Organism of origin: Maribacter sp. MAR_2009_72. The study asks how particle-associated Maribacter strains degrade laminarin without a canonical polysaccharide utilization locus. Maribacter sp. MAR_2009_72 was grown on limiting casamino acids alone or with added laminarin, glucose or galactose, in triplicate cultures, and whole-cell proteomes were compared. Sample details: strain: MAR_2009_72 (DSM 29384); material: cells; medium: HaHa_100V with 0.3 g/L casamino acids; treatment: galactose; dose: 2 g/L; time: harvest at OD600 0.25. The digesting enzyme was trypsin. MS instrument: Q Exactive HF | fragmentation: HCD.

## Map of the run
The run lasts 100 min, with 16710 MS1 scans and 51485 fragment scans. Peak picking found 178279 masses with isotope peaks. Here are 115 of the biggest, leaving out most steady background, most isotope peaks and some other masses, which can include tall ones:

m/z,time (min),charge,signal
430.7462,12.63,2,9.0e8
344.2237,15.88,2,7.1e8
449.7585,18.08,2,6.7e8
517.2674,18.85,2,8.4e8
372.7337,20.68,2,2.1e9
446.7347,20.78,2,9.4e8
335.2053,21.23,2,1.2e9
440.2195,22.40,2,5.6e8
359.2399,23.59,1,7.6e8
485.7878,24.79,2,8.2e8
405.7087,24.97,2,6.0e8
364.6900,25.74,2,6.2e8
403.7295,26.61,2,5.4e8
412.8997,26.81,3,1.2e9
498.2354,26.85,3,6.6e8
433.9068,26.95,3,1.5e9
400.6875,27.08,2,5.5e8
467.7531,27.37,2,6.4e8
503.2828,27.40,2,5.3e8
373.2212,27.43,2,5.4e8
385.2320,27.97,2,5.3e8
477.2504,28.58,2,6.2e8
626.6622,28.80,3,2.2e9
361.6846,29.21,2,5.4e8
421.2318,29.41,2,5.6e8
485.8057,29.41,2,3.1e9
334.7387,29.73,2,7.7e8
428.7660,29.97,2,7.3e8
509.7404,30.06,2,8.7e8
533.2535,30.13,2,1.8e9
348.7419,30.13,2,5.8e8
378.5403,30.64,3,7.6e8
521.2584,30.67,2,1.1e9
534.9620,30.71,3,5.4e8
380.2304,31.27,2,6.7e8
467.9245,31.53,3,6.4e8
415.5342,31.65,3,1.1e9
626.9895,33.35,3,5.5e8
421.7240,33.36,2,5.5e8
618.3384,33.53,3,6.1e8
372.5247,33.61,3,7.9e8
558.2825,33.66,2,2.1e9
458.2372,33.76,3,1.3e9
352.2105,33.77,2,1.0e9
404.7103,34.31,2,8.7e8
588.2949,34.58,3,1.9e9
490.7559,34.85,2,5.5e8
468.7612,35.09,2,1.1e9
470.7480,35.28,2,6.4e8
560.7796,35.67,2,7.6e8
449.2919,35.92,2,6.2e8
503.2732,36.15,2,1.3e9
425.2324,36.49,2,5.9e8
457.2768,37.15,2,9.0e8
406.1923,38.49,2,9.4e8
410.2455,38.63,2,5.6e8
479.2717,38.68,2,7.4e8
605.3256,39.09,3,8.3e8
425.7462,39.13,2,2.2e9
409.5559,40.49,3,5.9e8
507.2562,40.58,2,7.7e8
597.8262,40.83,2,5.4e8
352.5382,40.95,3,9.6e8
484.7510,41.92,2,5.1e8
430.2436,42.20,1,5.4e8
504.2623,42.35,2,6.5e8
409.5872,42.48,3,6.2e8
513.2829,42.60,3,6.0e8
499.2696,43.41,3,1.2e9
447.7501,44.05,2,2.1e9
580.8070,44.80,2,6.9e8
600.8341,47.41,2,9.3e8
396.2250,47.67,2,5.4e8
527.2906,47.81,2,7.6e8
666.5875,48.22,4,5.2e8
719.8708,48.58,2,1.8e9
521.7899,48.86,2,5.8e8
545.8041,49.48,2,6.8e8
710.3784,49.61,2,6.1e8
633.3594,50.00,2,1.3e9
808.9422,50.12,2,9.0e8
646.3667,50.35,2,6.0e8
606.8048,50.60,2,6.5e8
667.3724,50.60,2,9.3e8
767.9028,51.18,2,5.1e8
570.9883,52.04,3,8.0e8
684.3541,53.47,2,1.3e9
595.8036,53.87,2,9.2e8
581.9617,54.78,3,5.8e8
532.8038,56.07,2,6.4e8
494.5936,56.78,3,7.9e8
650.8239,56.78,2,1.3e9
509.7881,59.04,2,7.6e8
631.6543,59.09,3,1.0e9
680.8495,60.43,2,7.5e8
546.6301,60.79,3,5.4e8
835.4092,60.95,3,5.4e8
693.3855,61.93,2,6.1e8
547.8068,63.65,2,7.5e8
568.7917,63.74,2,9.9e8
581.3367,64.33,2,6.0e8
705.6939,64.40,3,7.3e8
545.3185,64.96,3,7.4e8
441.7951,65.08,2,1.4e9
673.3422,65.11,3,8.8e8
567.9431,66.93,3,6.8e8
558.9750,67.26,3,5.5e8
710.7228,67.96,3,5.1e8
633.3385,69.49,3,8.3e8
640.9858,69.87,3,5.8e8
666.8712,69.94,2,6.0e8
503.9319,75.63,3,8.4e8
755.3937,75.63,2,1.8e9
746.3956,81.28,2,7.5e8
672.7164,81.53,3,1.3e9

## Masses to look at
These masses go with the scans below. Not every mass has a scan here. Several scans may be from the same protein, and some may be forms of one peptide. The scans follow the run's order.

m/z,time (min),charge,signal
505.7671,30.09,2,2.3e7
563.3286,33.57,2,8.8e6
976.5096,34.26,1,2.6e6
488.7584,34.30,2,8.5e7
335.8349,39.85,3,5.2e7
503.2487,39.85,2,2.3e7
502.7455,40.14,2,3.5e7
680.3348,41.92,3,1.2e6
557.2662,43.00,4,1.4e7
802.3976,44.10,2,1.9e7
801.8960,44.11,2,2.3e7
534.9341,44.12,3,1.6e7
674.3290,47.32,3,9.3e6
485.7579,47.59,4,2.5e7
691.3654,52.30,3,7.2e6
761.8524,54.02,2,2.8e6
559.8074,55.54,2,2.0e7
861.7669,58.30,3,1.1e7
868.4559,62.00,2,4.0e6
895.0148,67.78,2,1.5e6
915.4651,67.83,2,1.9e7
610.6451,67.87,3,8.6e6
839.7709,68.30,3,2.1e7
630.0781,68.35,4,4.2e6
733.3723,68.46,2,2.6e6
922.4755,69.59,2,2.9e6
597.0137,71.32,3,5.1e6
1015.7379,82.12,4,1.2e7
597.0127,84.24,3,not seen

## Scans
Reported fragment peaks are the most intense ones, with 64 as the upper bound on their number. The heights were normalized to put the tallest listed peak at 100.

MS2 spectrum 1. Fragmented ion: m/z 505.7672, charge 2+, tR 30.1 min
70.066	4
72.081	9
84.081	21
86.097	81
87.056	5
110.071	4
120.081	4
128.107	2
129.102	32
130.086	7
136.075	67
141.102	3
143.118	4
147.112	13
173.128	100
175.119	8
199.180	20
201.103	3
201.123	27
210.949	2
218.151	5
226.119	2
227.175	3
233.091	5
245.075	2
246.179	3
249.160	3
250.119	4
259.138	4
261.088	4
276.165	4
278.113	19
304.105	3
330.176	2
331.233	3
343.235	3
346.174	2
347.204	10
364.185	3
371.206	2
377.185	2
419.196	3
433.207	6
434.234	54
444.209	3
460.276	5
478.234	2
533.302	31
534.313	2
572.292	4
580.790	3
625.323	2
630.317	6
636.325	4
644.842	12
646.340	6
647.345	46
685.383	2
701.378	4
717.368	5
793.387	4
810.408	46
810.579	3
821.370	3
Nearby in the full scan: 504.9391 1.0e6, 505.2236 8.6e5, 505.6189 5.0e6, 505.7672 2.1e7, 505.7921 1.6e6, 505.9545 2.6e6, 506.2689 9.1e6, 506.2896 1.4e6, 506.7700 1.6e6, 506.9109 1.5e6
Peptide call: SLYNVSATR
Estimated confidence: near certain
Other candidates: none in contention
Annotated peaks: y1 = 175.12 | y2 = 276.17 | y3 = 347.20 | y4 = 434.23 | y5 = 533.30 | y6 = 647.35 | y7 = 810.41 | b2 = 201.12 | b3 = 364.19 | b4 = 478.23 | y2-17 = 259.14 | y3-17 = 330.18 | y6-17 = 630.32 | y7-17 = 793.39 | b3-18 = 346.17 | a2 = 173.13 | YN-28 internal = 250.12 | YN internal = 278.11 | imm(V) = 72.08 | imm(L/I) = 86.10 | imm(N) = 87.06 | imm(Y) = 136.08

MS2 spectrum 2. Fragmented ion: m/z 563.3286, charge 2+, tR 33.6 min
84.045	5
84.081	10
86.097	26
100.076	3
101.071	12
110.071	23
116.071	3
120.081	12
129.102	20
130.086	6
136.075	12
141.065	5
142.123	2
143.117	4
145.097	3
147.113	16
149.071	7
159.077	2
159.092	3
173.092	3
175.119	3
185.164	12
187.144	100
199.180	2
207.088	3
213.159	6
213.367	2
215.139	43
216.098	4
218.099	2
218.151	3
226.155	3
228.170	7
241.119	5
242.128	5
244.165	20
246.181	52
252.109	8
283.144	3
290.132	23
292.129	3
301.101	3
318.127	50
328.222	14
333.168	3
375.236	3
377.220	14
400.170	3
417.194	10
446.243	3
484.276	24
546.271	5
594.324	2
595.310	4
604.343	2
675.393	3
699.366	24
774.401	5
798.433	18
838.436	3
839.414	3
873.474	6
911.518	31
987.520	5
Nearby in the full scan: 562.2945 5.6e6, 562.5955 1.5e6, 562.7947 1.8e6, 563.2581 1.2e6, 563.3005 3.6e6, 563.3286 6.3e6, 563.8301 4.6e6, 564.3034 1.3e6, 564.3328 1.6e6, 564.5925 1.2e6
Peptide call: TILVSQPE[Methyl]PK
Estimated confidence: very likely
Other candidates: none in contention
Annotated peaks: y1 = 147.11 | y2 = 244.17 | y4 = 484.28 | y6 = 699.37 | y7 = 798.43 | y8 = 911.52 | b2 = 215.14 | b3 = 328.22 | y1-18 = 129.10 | y1-17 = 130.09 | y2-18 = 226.16 | y5-18 = 594.32 | y5-17 = 595.31 | a2 = 187.14 | LV-28 internal = 185.16 | LV internal = 213.16 | SQ internal = 216.10 | PE[Methyl] internal = 241.12 | imm(Q-17) = 84.05 | imm(K-17) = 84.08 | imm(L/I) = 86.10 | imm(Q) = 101.07

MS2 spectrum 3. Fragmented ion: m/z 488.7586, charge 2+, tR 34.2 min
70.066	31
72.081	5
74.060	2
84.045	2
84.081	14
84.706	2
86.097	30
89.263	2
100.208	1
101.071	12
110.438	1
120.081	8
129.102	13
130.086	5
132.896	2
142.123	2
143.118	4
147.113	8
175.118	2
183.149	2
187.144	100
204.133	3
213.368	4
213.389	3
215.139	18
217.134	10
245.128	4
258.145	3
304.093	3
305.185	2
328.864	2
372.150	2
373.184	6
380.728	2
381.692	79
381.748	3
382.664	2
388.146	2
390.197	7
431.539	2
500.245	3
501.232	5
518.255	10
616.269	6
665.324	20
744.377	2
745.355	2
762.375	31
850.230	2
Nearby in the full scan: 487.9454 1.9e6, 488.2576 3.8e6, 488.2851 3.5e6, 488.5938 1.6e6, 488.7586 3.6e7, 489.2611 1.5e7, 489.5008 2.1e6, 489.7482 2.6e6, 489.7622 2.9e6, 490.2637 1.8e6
Peptide call: TLPFQNEK
Estimated confidence: near certain
Other candidates: none in contention
Annotated peaks: y1 = 147.11 | y3 = 390.20 | y4 = 518.26 | y5 = 665.32 | y6 = 762.38 | y6^2+ = 381.69 | b2 = 215.14 | y1-18 = 129.10 | y1-17 = 130.09 | y2-18 = 258.15 | y4-18 = 500.25 | y4-17 = 501.23 | y6-17 = 745.36 | a1 = 74.06 | a2 = 187.14 | PF-28 internal = 217.13 | PF internal = 245.13 | QNE internal = 372.15 | PFQ internal = 373.18 | PFQNE internal = 616.27 | imm(P) = 70.07 | imm(E-18) = 84.05 | imm(K-17) = 84.08 | imm(L/I) = 86.10 | imm(Q) = 101.07 | imm(F) = 120.08

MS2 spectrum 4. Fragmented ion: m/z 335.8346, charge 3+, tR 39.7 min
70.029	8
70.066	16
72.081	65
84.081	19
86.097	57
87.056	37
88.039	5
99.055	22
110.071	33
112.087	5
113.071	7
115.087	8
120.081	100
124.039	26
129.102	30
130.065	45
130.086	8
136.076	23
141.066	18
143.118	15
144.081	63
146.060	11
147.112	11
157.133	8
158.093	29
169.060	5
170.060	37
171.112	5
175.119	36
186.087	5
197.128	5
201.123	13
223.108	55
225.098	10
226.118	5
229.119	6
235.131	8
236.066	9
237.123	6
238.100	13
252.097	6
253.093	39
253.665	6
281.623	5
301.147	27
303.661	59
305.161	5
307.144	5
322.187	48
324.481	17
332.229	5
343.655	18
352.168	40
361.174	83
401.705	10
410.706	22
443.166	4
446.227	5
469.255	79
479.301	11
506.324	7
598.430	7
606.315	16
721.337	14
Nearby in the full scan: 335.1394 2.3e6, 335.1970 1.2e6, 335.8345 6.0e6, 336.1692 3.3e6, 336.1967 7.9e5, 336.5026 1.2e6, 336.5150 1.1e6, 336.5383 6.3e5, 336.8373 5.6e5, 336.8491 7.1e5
Peptide call: NAVDHFFR
Estimated confidence: near certain
Other candidates: none in contention
Annotated peaks: y1 = 175.12 | y2 = 322.19 | y3 = 469.26 | y3^2+ = 235.13 | y4 = 606.32 | y4^2+ = 303.66 | y5 = 721.34 | y5^2+ = 361.17 | y6^2+ = 410.71 | y7^2+ = 446.23 | b2 = 186.09 | y2-17 = 305.16 | y5-18^2+ = 352.17 | y6-18^2+ = 401.71 | b2-17 = 169.06 | a1 = 87.06 | a2 = 158.09 | AV-28 internal = 143.12 | AV internal = 171.11 | DH-28 internal = 225.10 | DH internal = 253.09 | imm(V) = 72.08 | imm(D) = 88.04 | imm(H) = 110.07 | imm(R-17) = 112.09 | imm(F) = 120.08

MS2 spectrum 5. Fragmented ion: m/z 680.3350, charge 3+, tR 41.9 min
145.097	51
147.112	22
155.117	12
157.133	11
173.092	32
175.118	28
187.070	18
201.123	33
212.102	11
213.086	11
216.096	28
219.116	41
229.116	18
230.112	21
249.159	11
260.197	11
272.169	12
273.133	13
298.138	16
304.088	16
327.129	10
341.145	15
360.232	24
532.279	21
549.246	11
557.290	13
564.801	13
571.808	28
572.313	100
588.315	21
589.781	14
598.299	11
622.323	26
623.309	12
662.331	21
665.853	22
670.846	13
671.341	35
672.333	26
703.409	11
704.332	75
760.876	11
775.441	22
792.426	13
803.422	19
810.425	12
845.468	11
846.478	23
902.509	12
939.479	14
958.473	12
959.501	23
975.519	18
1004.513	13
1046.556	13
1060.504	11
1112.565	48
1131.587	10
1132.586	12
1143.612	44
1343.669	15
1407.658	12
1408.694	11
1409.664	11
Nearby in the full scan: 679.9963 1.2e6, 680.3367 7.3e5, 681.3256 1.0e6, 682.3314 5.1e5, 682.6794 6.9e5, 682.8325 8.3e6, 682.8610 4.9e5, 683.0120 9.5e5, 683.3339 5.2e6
Peptide call: TAGEGTLPDQGAM[Oxidation]FIGDKGR picked at isotope +2
Estimated confidence: near certain
Other candidates: none in contention
Annotated peaks: y1 = 175.12 | y3 = 360.23 | y5 = 532.28 | y7 = 792.43 | y8 = 939.48 | y11^2+ = 598.30 | y13 = 1407.66 | y13^2+ = 704.33 | y14^2+ = 760.88 | b2 = 173.09 | b3 = 230.11 | y11-64 = 1131.59 | y11-17^2+ = 589.78 | y13-64 = 1343.67 | y13-64^2+ = 672.33 | b3-18 = 212.10 | b4-18 = 341.15 | a2 = 145.10 | y11-64 isotope = 1132.59

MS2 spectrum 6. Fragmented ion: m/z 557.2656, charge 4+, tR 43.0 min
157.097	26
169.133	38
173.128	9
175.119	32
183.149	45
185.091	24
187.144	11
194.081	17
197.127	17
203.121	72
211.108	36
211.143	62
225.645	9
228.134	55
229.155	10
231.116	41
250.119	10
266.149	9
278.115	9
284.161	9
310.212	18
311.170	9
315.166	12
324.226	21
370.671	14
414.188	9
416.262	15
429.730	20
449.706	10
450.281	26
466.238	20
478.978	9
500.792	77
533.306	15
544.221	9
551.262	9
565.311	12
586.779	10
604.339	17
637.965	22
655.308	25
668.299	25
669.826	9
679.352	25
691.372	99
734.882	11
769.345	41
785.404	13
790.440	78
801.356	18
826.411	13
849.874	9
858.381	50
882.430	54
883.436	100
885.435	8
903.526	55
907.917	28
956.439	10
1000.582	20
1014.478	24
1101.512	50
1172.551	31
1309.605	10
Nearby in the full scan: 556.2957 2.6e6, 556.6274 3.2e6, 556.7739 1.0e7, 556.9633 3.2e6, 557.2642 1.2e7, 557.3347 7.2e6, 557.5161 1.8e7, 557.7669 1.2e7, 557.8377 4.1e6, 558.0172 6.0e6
Peptide call: none found
Part of the spectrum fits: IPLVSATGSIR [z=2] - y1 = 175.12 | b2 = 211.14 | b3 = 324.23 | y5 = 533.31 | y6 = 604.34 | y7 = 691.37 | y8 = 790.44 | y9 = 903.53 | y10 = 1000.58

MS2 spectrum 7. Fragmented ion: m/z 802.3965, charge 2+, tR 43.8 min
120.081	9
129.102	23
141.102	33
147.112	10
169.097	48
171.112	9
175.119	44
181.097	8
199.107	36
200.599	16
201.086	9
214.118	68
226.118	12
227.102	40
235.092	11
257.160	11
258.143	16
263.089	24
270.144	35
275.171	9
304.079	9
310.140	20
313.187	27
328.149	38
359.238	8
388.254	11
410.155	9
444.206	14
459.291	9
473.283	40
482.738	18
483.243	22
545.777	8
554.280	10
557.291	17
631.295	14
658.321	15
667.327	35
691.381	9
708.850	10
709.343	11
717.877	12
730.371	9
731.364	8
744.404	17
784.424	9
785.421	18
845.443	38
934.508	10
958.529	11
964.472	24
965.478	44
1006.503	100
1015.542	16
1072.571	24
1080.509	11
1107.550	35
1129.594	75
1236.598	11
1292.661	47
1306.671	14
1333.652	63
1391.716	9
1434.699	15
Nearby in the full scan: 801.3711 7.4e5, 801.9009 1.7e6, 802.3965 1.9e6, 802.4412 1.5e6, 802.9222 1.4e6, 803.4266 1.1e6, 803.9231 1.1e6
Peptide call: APTPETPSMTMALQK picked at isotope +1
Estimated confidence: near certain
Other candidates: none in contention
Annotated peaks: y1 = 147.11 | y2 = 275.17 | y3 = 388.25 | y4 = 459.29 | y6 = 691.38 | y9 = 1006.50 | y10 = 1107.55 | y10^2+ = 554.28 | y11 = 1236.60 | y12 = 1333.65 | y12^2+ = 667.33 | y13 = 1434.70 | b2 = 169.10 | b3 = 270.14 | y1-18 = 129.10 | y2-18 = 257.16 | y2-17 = 258.14 | y12-18^2+ = 658.32 | y13-18^2+ = 708.85 | y13-17^2+ = 709.34 | a2 = 141.10 | TPE-18 internal = 310.14 | ALQ internal = 313.19 | TPE internal = 328.15

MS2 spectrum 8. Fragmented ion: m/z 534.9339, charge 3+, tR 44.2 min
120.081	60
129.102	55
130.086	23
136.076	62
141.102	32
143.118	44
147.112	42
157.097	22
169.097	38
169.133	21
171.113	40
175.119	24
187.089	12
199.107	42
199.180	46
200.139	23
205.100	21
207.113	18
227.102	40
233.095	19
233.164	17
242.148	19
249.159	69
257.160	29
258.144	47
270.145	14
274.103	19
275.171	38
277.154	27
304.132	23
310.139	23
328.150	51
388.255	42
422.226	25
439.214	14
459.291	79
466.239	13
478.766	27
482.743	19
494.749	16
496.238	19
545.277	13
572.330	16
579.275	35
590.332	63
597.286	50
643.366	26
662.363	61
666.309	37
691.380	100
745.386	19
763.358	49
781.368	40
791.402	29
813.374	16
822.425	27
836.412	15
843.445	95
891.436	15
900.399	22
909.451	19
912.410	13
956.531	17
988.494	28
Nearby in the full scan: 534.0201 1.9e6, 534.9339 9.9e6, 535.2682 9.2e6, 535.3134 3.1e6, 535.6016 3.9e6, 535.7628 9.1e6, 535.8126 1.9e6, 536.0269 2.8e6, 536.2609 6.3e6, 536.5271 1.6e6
Peptide call: APTPETPSMTMALQK
Estimated confidence: near certain
Other candidates: none in contention
Annotated peaks: y1 = 147.11 | y2 = 275.17 | y3 = 388.26 | y4 = 459.29 | y5 = 590.33 | y6 = 691.38 | y7 = 822.43 | y8 = 909.45 | b2 = 169.10 | b3 = 270.15 | b5 = 496.24 | b6 = 597.29 | b8 = 781.37 | b9 = 912.41 | y1-18 = 129.10 | y1-17 = 130.09 | y2-18 = 257.16 | y2-17 = 258.14 | y8-18 = 891.44 | y9-18 = 988.49 | y9-18^2+ = 494.75 | y10-18^2+ = 545.28 | b6-18 = 579.28 | b8-18 = 763.36 | a2 = 141.10 | a3 = 242.15 | PT-28 internal = 171.11 | PT internal = 199.11 | MT-28 internal = 205.10 | PE internal = 227.10 | MT internal = 233.10 | TMA internal = 304.13 | TPE-18 internal = 310.14 | TPE internal = 328.15

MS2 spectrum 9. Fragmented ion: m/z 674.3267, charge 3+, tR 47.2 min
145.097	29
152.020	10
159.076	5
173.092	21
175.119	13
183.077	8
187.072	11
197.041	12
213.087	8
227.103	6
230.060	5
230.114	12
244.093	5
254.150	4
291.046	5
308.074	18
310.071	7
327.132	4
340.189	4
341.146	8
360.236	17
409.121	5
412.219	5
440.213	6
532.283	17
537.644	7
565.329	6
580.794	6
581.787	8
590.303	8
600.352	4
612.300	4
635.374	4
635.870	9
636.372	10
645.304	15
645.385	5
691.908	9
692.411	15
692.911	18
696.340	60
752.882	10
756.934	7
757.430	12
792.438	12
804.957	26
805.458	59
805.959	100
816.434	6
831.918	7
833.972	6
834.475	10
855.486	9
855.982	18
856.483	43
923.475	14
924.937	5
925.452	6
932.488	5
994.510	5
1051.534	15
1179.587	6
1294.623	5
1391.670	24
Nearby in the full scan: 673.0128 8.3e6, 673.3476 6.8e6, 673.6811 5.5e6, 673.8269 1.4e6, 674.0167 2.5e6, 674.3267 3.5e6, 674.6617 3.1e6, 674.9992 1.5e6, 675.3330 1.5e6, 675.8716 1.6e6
Peptide call: TAGEGTLPDQGAMFIGDKGR
Estimated confidence: very likely
Other candidates: none in contention
Annotated peaks: y1 = 175.12 | y3 = 360.24 | y5 = 532.28 | y7 = 792.44 | y8 = 923.48 | y9 = 994.51 | y10 = 1051.53 | y11 = 1179.59 | y11^2+ = 590.30 | y12 = 1294.62 | y13 = 1391.67 | y13^2+ = 696.34 | y14^2+ = 752.88 | y16^2+ = 831.92 | y18^2+ = 924.94 | b2 = 173.09 | b3 = 230.11 | y11-17^2+ = 581.79 | b4-18 = 341.15 | b7-18 = 612.30 | a2 = 145.10 | GEG internal = 244.09

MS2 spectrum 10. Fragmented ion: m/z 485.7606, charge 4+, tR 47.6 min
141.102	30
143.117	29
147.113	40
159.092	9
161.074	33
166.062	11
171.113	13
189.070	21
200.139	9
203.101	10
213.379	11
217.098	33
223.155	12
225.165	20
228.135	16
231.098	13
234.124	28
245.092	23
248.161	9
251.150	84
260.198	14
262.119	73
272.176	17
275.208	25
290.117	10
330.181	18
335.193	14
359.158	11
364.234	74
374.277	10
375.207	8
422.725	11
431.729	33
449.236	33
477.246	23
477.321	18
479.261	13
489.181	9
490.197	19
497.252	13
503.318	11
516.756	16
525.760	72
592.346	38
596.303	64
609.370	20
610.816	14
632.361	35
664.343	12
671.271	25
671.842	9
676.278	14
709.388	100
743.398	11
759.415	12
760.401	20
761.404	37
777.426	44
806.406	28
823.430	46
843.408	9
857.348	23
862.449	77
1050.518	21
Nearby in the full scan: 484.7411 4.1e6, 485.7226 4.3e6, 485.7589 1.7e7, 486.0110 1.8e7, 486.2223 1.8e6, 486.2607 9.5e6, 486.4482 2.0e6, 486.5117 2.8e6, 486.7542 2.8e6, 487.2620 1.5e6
Peptide call: LHIIDQGLGMTEEEVKK
Estimated confidence: near certain
Other candidates: none in contention
Annotated peaks: y1 = 147.11 | y2 = 275.21 | y3 = 374.28 | y4 = 503.32 | y5 = 632.36 | y6 = 761.40 | y7 = 862.45 | y7^2+ = 431.73 | y8^2+ = 497.25 | y9 = 1050.52 | y9^2+ = 525.76 | y11^2+ = 610.82 | b2 = 251.15 | b3 = 364.23 | b4 = 477.32 | b5 = 592.35 | b7 = 777.43 | y6-18 = 743.40 | y7-18^2+ = 422.73 | y9-18^2+ = 516.76 | b7-18 = 759.42 | b7-17 = 760.40 | a2 = 223.16 | GL-28 internal = 143.12 | GM-28 internal = 161.07 | GL internal = 171.11 | GM internal = 189.07 | TE-28 internal = 203.10 | GLG internal = 228.14 | TE internal = 231.10 | GMT internal = 290.12 | HIID internal = 479.26 | TEEE internal = 489.18
Likely also present: FNLFNSTK [z=2] - y2 = 248.16 | b2 = 262.12 | y3 = 335.19 | y4 = 449.24 | y5 = 596.30 | y6 = 709.39 | y7 = 823.43

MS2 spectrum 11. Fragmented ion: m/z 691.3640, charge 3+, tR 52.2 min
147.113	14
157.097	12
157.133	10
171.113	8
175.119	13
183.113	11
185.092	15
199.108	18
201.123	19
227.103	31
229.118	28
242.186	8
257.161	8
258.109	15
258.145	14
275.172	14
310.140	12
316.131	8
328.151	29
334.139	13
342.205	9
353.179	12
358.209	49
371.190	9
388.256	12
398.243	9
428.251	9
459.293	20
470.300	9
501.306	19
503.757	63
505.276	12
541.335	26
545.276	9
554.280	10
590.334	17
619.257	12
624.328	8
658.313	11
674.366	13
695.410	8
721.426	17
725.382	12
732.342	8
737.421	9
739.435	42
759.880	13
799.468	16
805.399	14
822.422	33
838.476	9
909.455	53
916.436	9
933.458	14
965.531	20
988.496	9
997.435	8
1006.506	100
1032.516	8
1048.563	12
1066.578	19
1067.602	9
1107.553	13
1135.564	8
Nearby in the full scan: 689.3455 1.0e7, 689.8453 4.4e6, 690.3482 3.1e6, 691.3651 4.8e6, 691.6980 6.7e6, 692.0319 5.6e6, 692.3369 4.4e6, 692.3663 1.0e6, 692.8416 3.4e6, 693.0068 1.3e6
Compared with scan 8, the neutral mass is about 469.29 Da heavier. Shared peaks include that scan's y1, y2, y3, y4, y5, y7 and y8. Moved by the same mass: scan 8's b3 to 739.44 (b7 here), b5 to 965.53 (b9 here), b6 to 1066.58 (b10 here).
Peptide call: IDIKAPTPETPSMTMALQK
Estimated confidence: near certain
Other candidates: none in contention
Annotated peaks: y1 = 147.11 | y2 = 275.17 | y3 = 388.26 | y4 = 459.29 | y5 = 590.33 | y7 = 822.42 | y8 = 909.46 | y9 = 1006.51 | y9^2+ = 503.76 | y10 = 1107.55 | y10^2+ = 554.28 | b2 = 229.12 | b3 = 342.21 | b4 = 470.30 | b5 = 541.34 | b7 = 739.44 | b9 = 965.53 | b10 = 1066.58 | y2-18 = 257.16 | y2-17 = 258.15 | y7-17 = 805.40 | y9-18 = 988.50 | y10-18^2+ = 545.28 | b7-18 = 721.43 | b10-18 = 1048.56 | a2 = 201.12 | PS-28 internal = 157.10 | PT-28 internal = 171.11 | PS internal = 185.09 | PT internal = 199.11 | PE internal = 227.10 | IK internal = 242.19 | TPE-18 internal = 310.14 | PSM internal = 316.13 | TPE internal = 328.15 | DIKA internal = 428.25 | PSMTMA internal = 619.26

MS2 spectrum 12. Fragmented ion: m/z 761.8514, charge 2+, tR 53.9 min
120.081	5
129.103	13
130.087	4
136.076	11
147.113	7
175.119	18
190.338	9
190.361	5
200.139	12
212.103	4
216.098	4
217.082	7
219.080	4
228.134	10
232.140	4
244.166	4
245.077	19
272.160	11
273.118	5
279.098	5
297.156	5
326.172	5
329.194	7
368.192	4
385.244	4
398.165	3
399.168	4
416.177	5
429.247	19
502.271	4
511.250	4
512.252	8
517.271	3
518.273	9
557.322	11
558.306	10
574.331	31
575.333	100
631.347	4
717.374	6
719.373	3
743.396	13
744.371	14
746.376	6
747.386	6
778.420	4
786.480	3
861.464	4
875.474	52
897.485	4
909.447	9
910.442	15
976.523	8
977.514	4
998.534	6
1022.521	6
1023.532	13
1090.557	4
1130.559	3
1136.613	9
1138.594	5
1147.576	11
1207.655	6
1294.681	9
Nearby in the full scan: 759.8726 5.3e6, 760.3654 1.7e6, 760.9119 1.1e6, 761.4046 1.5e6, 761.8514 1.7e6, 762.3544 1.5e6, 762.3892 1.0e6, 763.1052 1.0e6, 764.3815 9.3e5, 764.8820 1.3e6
Peptide call: DEMGNTPFLNAASR
Estimated confidence: near certain
Other candidates: none in contention
Annotated peaks: y1 = 175.12 | y5 = 518.27 | y6 = 631.35 | y7 = 778.42 | y8 = 875.47 | y9 = 976.52 | y10 = 1090.56 | y11 = 1147.58 | b2 = 245.08 | y11-17 = 1130.56 | a2 = 217.08 | GNT internal = 273.12 | imm(F) = 120.08
Likely also present: NLSALLYTQTSPGR [z=2] - b2 = 228.13 | y2 = 232.14 | y3 = 329.19 | y5 = 517.27 | y7 = 746.38 | y8 = 909.45 | y9 = 1022.52

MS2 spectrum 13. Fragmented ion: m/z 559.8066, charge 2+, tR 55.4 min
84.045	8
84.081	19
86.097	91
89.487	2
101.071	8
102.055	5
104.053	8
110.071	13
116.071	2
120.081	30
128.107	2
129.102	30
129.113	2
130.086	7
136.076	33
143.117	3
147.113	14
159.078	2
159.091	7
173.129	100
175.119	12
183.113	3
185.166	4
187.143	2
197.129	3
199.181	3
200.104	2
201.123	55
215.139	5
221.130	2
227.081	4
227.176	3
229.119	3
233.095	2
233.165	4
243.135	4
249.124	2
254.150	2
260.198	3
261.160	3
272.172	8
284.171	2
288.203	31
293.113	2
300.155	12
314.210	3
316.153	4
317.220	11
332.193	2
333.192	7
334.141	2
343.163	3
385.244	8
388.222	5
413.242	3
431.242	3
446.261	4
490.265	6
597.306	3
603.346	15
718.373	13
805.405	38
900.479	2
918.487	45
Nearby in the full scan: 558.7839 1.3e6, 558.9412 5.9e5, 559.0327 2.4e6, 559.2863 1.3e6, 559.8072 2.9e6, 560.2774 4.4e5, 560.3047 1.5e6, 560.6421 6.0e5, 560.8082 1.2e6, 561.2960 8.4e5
Peptide call: TVISDLSDLR
Estimated confidence: near certain
Other candidates: none in contention
Annotated peaks: y1 = 175.12 | y2 = 288.20 | y4 = 490.27 | y5 = 603.35 | y6 = 718.37 | y7 = 805.41 | y8 = 918.49 | b2 = 201.12 | b3 = 314.21 | y8-18 = 900.48 | b2-18 = 183.11 | a2 = 173.13 | DL internal = 229.12 | ISD internal = 316.15 | imm(L/I) = 86.10 | imm(R) = 129.11

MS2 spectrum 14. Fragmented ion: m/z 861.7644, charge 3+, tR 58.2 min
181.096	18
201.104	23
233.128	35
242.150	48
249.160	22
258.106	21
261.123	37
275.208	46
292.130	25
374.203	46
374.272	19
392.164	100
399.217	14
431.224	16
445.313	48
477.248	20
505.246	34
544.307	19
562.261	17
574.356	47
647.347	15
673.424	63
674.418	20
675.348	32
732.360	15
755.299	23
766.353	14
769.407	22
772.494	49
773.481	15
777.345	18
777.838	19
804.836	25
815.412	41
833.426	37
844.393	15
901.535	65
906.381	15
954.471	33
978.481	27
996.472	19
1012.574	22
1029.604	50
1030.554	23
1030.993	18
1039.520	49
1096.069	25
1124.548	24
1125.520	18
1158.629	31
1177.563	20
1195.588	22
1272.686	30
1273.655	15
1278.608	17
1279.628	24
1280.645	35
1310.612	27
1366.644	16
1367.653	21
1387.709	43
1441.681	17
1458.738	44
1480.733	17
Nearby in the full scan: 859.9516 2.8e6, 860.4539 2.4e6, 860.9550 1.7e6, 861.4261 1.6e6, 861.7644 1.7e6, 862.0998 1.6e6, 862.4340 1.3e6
Peptide call: MPYLGLGTYQADNEQEVVEAVKK picked at isotope +1
Estimated confidence: very likely
Other candidates: PMYLGLGTYQADNEQEVVEAVKK picked at isotope +1 - long shot
Annotated peaks, assuming the first: y2 = 275.21 | y3 = 374.27 | y4 = 445.31 | y5 = 574.36 | y6 = 673.42 | y7 = 772.49 | y8 = 901.54 | y9 = 1029.60 | y10 = 1158.63 | y11 = 1272.69 | y12 = 1387.71 | y13 = 1458.74 | y17^2+ = 954.47 | y19^2+ = 1039.52 | y20^2+ = 1096.07 | b3 = 392.16 | b4 = 505.25 | b5 = 562.26 | b6 = 675.35 | b8 = 833.43 | b9 = 996.47 | b10 = 1124.55 | b11 = 1195.59 | b12 = 1310.61 | y9-17 = 1012.57 | y19-17^2+ = 1030.99 | b8-18 = 815.41 | b9-18 = 978.48 | b11-18 = 1177.56 | a2 = 201.10 | PY-28 internal = 233.13 | EQ internal = 258.11 | PY internal = 261.12 | YQ internal = 292.13

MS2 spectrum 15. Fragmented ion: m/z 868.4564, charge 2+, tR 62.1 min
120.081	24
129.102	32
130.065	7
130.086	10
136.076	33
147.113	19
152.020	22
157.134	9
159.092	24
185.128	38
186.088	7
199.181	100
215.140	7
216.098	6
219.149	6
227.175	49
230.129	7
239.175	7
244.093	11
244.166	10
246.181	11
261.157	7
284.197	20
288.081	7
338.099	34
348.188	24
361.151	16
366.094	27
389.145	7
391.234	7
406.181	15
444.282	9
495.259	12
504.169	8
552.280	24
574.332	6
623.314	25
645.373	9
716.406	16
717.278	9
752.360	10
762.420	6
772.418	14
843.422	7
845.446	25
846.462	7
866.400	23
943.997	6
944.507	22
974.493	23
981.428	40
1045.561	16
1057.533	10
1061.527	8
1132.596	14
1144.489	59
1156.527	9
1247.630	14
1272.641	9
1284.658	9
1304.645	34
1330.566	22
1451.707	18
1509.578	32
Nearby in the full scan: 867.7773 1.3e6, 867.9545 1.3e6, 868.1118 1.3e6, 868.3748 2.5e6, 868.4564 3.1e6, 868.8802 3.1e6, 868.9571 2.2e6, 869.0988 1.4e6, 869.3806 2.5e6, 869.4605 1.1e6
Peptide call: IAVFGN[Deamidated]STVEAATGAGLR picked at isotope +1
Estimated confidence: very likely
Other candidates: none in contention
Annotated peaks: y6 = 574.33 | y7 = 645.37 | y8 = 716.41 | y9 = 845.45 | y10 = 944.51 | y11 = 1045.56 | y12 = 1132.60 | y13 = 1247.63 | y14 = 1304.65 | y15 = 1451.71 | b2 = 185.13 | b3 = 284.20 | a2 = 157.13 | GAG internal = 186.09 | imm(F) = 120.08

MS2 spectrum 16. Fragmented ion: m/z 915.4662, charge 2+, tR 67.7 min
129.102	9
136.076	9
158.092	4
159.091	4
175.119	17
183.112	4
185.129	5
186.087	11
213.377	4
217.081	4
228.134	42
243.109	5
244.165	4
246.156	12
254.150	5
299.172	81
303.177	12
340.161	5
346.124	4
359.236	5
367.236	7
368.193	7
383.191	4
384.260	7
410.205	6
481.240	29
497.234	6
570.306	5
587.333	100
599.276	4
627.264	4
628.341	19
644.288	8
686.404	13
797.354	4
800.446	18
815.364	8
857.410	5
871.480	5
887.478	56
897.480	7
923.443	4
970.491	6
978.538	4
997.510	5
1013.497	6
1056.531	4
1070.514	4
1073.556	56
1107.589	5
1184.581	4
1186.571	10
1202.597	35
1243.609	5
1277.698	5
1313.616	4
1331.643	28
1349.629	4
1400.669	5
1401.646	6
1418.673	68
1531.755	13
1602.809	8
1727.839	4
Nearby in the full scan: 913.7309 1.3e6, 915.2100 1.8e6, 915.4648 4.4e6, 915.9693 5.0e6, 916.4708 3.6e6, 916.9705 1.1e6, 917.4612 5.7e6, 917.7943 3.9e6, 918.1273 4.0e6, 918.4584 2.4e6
Peptide call: INALSEEWSNVPMLAR
Estimated confidence: near certain
Other candidates: none in contention
Annotated peaks: y1 = 175.12 | y2 = 246.16 | y3 = 359.24 | y5 = 587.33 | y6 = 686.40 | y7 = 800.45 | y8 = 887.48 | y9 = 1073.56 | y10 = 1202.60 | y11 = 1331.64 | y12 = 1418.67 | y13 = 1531.76 | y14 = 1602.81 | b2 = 228.13 | b3 = 299.17 | y1-17 = 158.09 | y5-17 = 570.31 | y9-17 = 1056.53 | y10-18 = 1184.58 | y12-18 = 1400.67 | y12-17 = 1401.65 | AL internal = 185.13 | NA internal = 186.09 | SE internal = 217.08 | SEE internal = 346.12 | imm(W) = 159.09

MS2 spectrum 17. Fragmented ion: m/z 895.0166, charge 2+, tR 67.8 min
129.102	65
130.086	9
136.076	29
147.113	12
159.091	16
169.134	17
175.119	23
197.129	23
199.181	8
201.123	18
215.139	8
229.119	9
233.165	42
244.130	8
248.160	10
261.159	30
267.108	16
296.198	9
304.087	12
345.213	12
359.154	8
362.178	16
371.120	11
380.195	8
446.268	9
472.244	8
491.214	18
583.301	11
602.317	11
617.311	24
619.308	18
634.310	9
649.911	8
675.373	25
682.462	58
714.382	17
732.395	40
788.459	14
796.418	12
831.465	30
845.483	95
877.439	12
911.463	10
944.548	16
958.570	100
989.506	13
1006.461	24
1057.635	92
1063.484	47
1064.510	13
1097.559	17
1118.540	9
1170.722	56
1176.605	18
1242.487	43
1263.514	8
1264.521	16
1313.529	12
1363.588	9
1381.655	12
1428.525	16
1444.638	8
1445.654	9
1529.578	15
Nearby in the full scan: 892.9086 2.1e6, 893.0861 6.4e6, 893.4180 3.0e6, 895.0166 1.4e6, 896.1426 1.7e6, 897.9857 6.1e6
Peptide call: FLDDKLVLGLQTSIAR
Estimated confidence: near certain
Other candidates: none in contention
Annotated peaks: y1 = 175.12 | y4 = 446.27 | y6 = 675.37 | y7 = 788.46 | y8 = 845.48 | y9 = 958.57 | y10 = 1057.64 | y11 = 1170.72 | y12^2+ = 649.91 | b2 = 261.16 | b4 = 491.21 | b5 = 619.31 | b6 = 732.40 | b7 = 831.47 | b8 = 944.55 | b6-18 = 714.38 | a2 = 233.17 | SI internal = 201.12 | LD internal = 229.12 | DK internal = 244.13 | DDK internal = 359.15 | LDDK internal = 472.24

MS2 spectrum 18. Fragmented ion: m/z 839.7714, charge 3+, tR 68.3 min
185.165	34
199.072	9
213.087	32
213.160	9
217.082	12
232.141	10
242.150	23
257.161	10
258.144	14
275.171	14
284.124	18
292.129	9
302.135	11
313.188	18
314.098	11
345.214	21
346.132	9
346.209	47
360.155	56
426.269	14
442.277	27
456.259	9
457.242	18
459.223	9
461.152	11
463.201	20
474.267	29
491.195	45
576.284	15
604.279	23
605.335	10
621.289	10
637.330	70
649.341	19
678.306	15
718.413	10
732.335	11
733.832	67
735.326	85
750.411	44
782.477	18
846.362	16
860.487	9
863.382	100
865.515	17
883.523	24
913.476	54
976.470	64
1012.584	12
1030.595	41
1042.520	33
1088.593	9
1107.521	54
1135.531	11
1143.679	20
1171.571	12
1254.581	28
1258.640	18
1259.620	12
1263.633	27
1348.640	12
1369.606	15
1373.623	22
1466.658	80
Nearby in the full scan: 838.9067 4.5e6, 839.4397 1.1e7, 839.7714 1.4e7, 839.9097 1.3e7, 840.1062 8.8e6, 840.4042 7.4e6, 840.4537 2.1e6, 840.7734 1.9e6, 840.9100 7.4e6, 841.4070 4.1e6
Peptide call: AVAALKDLTFIDSEEYLYQAQK picked at isotope +1
Estimated confidence: near certain
Other candidates: none in contention
Annotated peaks: y2 = 275.17 | y3 = 346.21 | y4 = 474.27 | y5 = 637.33 | y6 = 750.41 | y7 = 913.48 | y7^2+ = 457.24 | y8 = 1042.52 | y9 = 1171.57 | y11 = 1373.62 | b3 = 242.15 | b4 = 313.19 | b5 = 426.27 | b8 = 782.48 | b9 = 883.52 | b10 = 1030.60 | b11 = 1143.68 | y2-18 = 257.16 | y2-17 = 258.14 | y4-18 = 456.26 | y10-17^2+ = 621.29 | y11-18^2+ = 678.31 | b9-18 = 865.52 | b10-18 = 1012.58 | DSEE internal = 461.15

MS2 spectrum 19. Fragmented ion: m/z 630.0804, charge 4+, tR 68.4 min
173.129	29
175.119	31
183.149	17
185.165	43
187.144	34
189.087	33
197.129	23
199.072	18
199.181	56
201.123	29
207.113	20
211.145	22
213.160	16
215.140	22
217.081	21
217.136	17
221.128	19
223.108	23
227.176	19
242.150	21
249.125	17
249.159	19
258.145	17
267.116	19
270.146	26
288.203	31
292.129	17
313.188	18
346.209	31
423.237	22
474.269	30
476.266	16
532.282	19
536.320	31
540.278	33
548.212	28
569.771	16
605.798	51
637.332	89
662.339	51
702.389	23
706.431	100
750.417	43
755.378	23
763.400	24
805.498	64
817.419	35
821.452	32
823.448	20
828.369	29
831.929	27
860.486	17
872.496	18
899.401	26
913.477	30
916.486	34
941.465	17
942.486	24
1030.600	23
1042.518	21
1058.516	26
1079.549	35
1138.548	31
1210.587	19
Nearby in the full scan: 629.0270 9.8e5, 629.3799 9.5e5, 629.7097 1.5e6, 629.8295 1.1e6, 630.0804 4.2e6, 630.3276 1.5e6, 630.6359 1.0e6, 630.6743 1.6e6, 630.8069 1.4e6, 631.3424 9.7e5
Peptide call: AVAALKDLTFIDSEEYLYQAQK picked at isotope +1
Estimated confidence: very likely
Other candidates: none in contention
Annotated peaks: y3 = 346.21 | y4 = 474.27 | y5 = 637.33 | y6 = 750.42 | y7 = 913.48 | y8 = 1042.52 | b3 = 242.15 | b4 = 313.19 | b10 = 1030.60 | y2-17 = 258.15

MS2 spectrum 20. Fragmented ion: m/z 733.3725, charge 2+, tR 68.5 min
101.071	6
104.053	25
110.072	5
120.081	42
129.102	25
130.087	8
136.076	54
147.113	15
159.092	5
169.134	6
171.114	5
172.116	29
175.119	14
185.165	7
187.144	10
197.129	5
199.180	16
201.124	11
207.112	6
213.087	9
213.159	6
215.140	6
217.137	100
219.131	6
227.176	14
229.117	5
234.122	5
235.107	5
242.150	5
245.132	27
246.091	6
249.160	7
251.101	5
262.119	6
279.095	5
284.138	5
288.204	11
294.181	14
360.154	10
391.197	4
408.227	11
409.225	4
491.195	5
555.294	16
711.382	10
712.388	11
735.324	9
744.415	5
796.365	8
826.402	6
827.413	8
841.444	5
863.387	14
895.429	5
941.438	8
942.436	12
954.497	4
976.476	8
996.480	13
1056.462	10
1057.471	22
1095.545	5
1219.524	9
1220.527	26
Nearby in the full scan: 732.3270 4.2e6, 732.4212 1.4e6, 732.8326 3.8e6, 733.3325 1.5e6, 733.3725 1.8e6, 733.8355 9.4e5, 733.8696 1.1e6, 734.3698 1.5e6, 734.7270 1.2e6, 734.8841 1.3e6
Peptide call: LGAEVTVVEFMDR
Estimated confidence: near certain
Other candidates: none in contention
Annotated peaks: y1 = 175.12 | y6 = 796.37 | y7 = 895.43 | y8 = 996.48 | y9 = 1095.55 | b2 = 171.11 | b3 = 242.15 | imm(M) = 104.05 | imm(F) = 120.08
Likely also present: MLYDDDGVFNFK [z=2] - y1 = 147.11 | b2 = 245.13 | y2 = 294.18 | y3 = 408.23 | y4 = 555.29 | y6 = 711.38 | y8 = 941.44 | y9 = 1056.46 | y10 = 1219.52

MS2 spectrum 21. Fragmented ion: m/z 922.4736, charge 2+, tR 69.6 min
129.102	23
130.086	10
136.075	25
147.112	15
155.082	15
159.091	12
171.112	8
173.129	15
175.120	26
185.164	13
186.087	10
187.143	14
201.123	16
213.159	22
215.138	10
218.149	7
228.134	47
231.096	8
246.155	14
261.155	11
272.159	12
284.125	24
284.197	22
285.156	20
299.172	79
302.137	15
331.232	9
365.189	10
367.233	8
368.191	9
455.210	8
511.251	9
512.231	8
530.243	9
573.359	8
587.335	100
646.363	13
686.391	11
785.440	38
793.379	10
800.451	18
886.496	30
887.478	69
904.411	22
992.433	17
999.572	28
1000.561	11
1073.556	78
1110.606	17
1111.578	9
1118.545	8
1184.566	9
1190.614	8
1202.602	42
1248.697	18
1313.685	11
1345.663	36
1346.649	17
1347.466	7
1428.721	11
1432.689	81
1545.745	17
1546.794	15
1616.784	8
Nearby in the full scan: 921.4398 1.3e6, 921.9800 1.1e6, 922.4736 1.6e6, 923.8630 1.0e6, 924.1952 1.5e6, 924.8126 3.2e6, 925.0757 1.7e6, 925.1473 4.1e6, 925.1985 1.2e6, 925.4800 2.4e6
Against scan 16, this peptide measures about 14.01 Da heavier. The peaks in common include scan 16's y1, y2, y5, y6, y7, y8, y9 and y10. Shifted by that mass: scan 16's y11 to 1345.66, y12 to 1432.69.
Peptide call: INALSE[Methyl]EWSNVPMLAR
Estimated confidence: very likely
Other candidates: none in contention
Annotated peaks: y1 = 175.12 | y2 = 246.16 | y5 = 587.34 | y6 = 686.39 | y7 = 800.45 | y8 = 887.48 | y9 = 1073.56 | y10 = 1202.60 | y11 = 1345.66 | y12 = 1432.69 | y14 = 1616.78 | b2 = 228.13 | b3 = 299.17 | LS-28 internal = 173.13 | NA internal = 186.09 | LS internal = 201.12 | SE[Methyl] internal = 231.10 | ALS internal = 272.16 | imm(W) = 159.09

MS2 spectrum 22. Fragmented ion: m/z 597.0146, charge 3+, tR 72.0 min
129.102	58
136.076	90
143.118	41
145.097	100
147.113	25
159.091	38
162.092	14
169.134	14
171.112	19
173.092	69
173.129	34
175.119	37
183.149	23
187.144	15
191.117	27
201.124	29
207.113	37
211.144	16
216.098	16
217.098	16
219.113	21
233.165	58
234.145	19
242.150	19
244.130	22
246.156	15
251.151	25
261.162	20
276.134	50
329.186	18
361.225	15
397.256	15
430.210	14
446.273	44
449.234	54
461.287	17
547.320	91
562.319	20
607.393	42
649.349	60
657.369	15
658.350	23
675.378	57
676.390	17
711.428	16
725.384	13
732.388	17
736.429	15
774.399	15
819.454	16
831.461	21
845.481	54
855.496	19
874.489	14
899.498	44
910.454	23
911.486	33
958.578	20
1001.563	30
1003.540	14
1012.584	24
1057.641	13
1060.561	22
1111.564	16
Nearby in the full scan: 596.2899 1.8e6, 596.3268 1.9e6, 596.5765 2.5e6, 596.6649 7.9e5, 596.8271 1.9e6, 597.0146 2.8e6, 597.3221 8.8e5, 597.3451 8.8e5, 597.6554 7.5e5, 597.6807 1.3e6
Same neutral mass as scan 17, at another charge, but 4 min later. Recurring here: that scan's b6, b7, y1, y4, y6, y8, y9 and y10.
Peptide call: FLDDKLVLGLQTSIAR
Estimated confidence: near certain
Other candidates: none in contention
Annotated peaks: y1 = 175.12 | y2 = 246.16 | y4 = 446.27 | y5 = 547.32 | y6 = 675.38 | y8 = 845.48 | y9 = 958.58 | y10 = 1057.64 | b2 = 261.16 | b6 = 732.39 | b7 = 831.46 | b9 = 1001.56 | y6-18 = 657.37 | y6-17 = 658.35 | y6-18^2+ = 329.19 | a2 = 233.17

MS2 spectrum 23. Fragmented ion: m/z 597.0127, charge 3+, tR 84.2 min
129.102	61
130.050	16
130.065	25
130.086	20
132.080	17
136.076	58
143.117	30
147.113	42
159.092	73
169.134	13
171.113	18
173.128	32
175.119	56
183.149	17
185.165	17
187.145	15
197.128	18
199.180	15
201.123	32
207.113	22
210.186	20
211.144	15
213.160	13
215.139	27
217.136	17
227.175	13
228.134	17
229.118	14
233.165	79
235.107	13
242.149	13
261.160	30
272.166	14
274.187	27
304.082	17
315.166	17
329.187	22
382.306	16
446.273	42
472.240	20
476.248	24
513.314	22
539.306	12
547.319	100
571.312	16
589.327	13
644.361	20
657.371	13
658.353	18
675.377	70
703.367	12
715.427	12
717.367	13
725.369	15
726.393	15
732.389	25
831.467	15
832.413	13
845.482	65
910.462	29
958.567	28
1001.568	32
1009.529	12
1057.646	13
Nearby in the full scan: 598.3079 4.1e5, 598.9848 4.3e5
Same neutral mass as scan 17, in a different charge state, but 16 min later. Shared peaks include scan 17's b6, b7, y1, y4, y6, y8, y9 and y10.
Peptide call: FLDDKLVLGLQTSIAR
Estimated confidence: near certain
Other candidates: none in contention
Annotated peaks: y1 = 175.12 | y4 = 446.27 | y5 = 547.32 | y6 = 675.38 | y8 = 845.48 | y9 = 958.57 | y10 = 1057.65 | b2 = 261.16 | b6 = 732.39 | b7 = 831.47 | b9 = 1001.57 | y6-18 = 657.37 | y6-17 = 658.35 | y6-18^2+ = 329.19 | a2 = 233.17 | LDDK internal = 472.24

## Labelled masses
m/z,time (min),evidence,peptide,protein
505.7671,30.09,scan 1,SLYNVSATR,-
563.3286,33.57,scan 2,TILVSQPE[Methyl]PK,Uroporphyrinogen-III synthase (A0A223V692)
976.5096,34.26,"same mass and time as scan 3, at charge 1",TLPFQNEK,-
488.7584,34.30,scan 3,TLPFQNEK,-
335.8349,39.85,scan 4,NAVDHFFR,Uroporphyrinogen-III synthase (A0A223V692)
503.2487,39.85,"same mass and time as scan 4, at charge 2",NAVDHFFR,Uroporphyrinogen-III synthase (A0A223V692)
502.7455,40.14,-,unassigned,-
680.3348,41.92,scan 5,TAGEGTLPDQGAM[Oxidation]FIGDKGR picked at isotope +2,-
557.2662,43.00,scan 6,unassigned,-
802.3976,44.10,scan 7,APTPETPSMTMALQK picked at isotope +1,Uroporphyrinogen-III synthase (A0A223V692)
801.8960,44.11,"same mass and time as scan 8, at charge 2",APTPETPSMTMALQK,Uroporphyrinogen-III synthase (A0A223V692)
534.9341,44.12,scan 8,APTPETPSMTMALQK,Uroporphyrinogen-III synthase (A0A223V692)
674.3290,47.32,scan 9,TAGEGTLPDQGAMFIGDKGR,-
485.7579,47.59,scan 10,LHIIDQGLGMTEEEVKK,-
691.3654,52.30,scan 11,IDIKAPTPETPSMTMALQK,Uroporphyrinogen-III synthase (A0A223V692)
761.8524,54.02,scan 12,DEMGNTPFLNAASR,-
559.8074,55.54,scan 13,TVISDLSDLR,Uroporphyrinogen-III synthase (A0A223V692)
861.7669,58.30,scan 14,MPYLGLGTYQADNEQEVVEAVKK picked at isotope +1,-
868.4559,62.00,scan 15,IAVFGN[Deamidated]STVEAATGAGLR picked at isotope +1,Uroporphyrinogen-III synthase (A0A223V692)
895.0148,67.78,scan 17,FLDDKLVLGLQTSIAR,-
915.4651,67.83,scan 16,INALSEEWSNVPMLAR,-
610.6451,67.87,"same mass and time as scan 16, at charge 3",INALSEEWSNVPMLAR,-
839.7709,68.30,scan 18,AVAALKDLTFIDSEEYLYQAQK picked at isotope +1,-
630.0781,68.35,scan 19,AVAALKDLTFIDSEEYLYQAQK picked at isotope +1,-
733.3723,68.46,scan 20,LGAEVTVVEFMDR,-
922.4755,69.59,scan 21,INALSE[Methyl]EWSNVPMLAR,-
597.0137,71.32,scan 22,FLDDKLVLGLQTSIAR,-
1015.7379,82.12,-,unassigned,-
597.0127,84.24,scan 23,FLDDKLVLGLQTSIAR,-

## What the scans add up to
- Scans 2, 4, 7, 8, 11, 13 and 15: 6 peptides of Uroporphyrinogen-III synthase (CJ263_10015, A0A223V692, Maribacter cobaltidurans). These scans cover residues 5-14, 66-73, 163-172 and 204-240 of its 247 residues.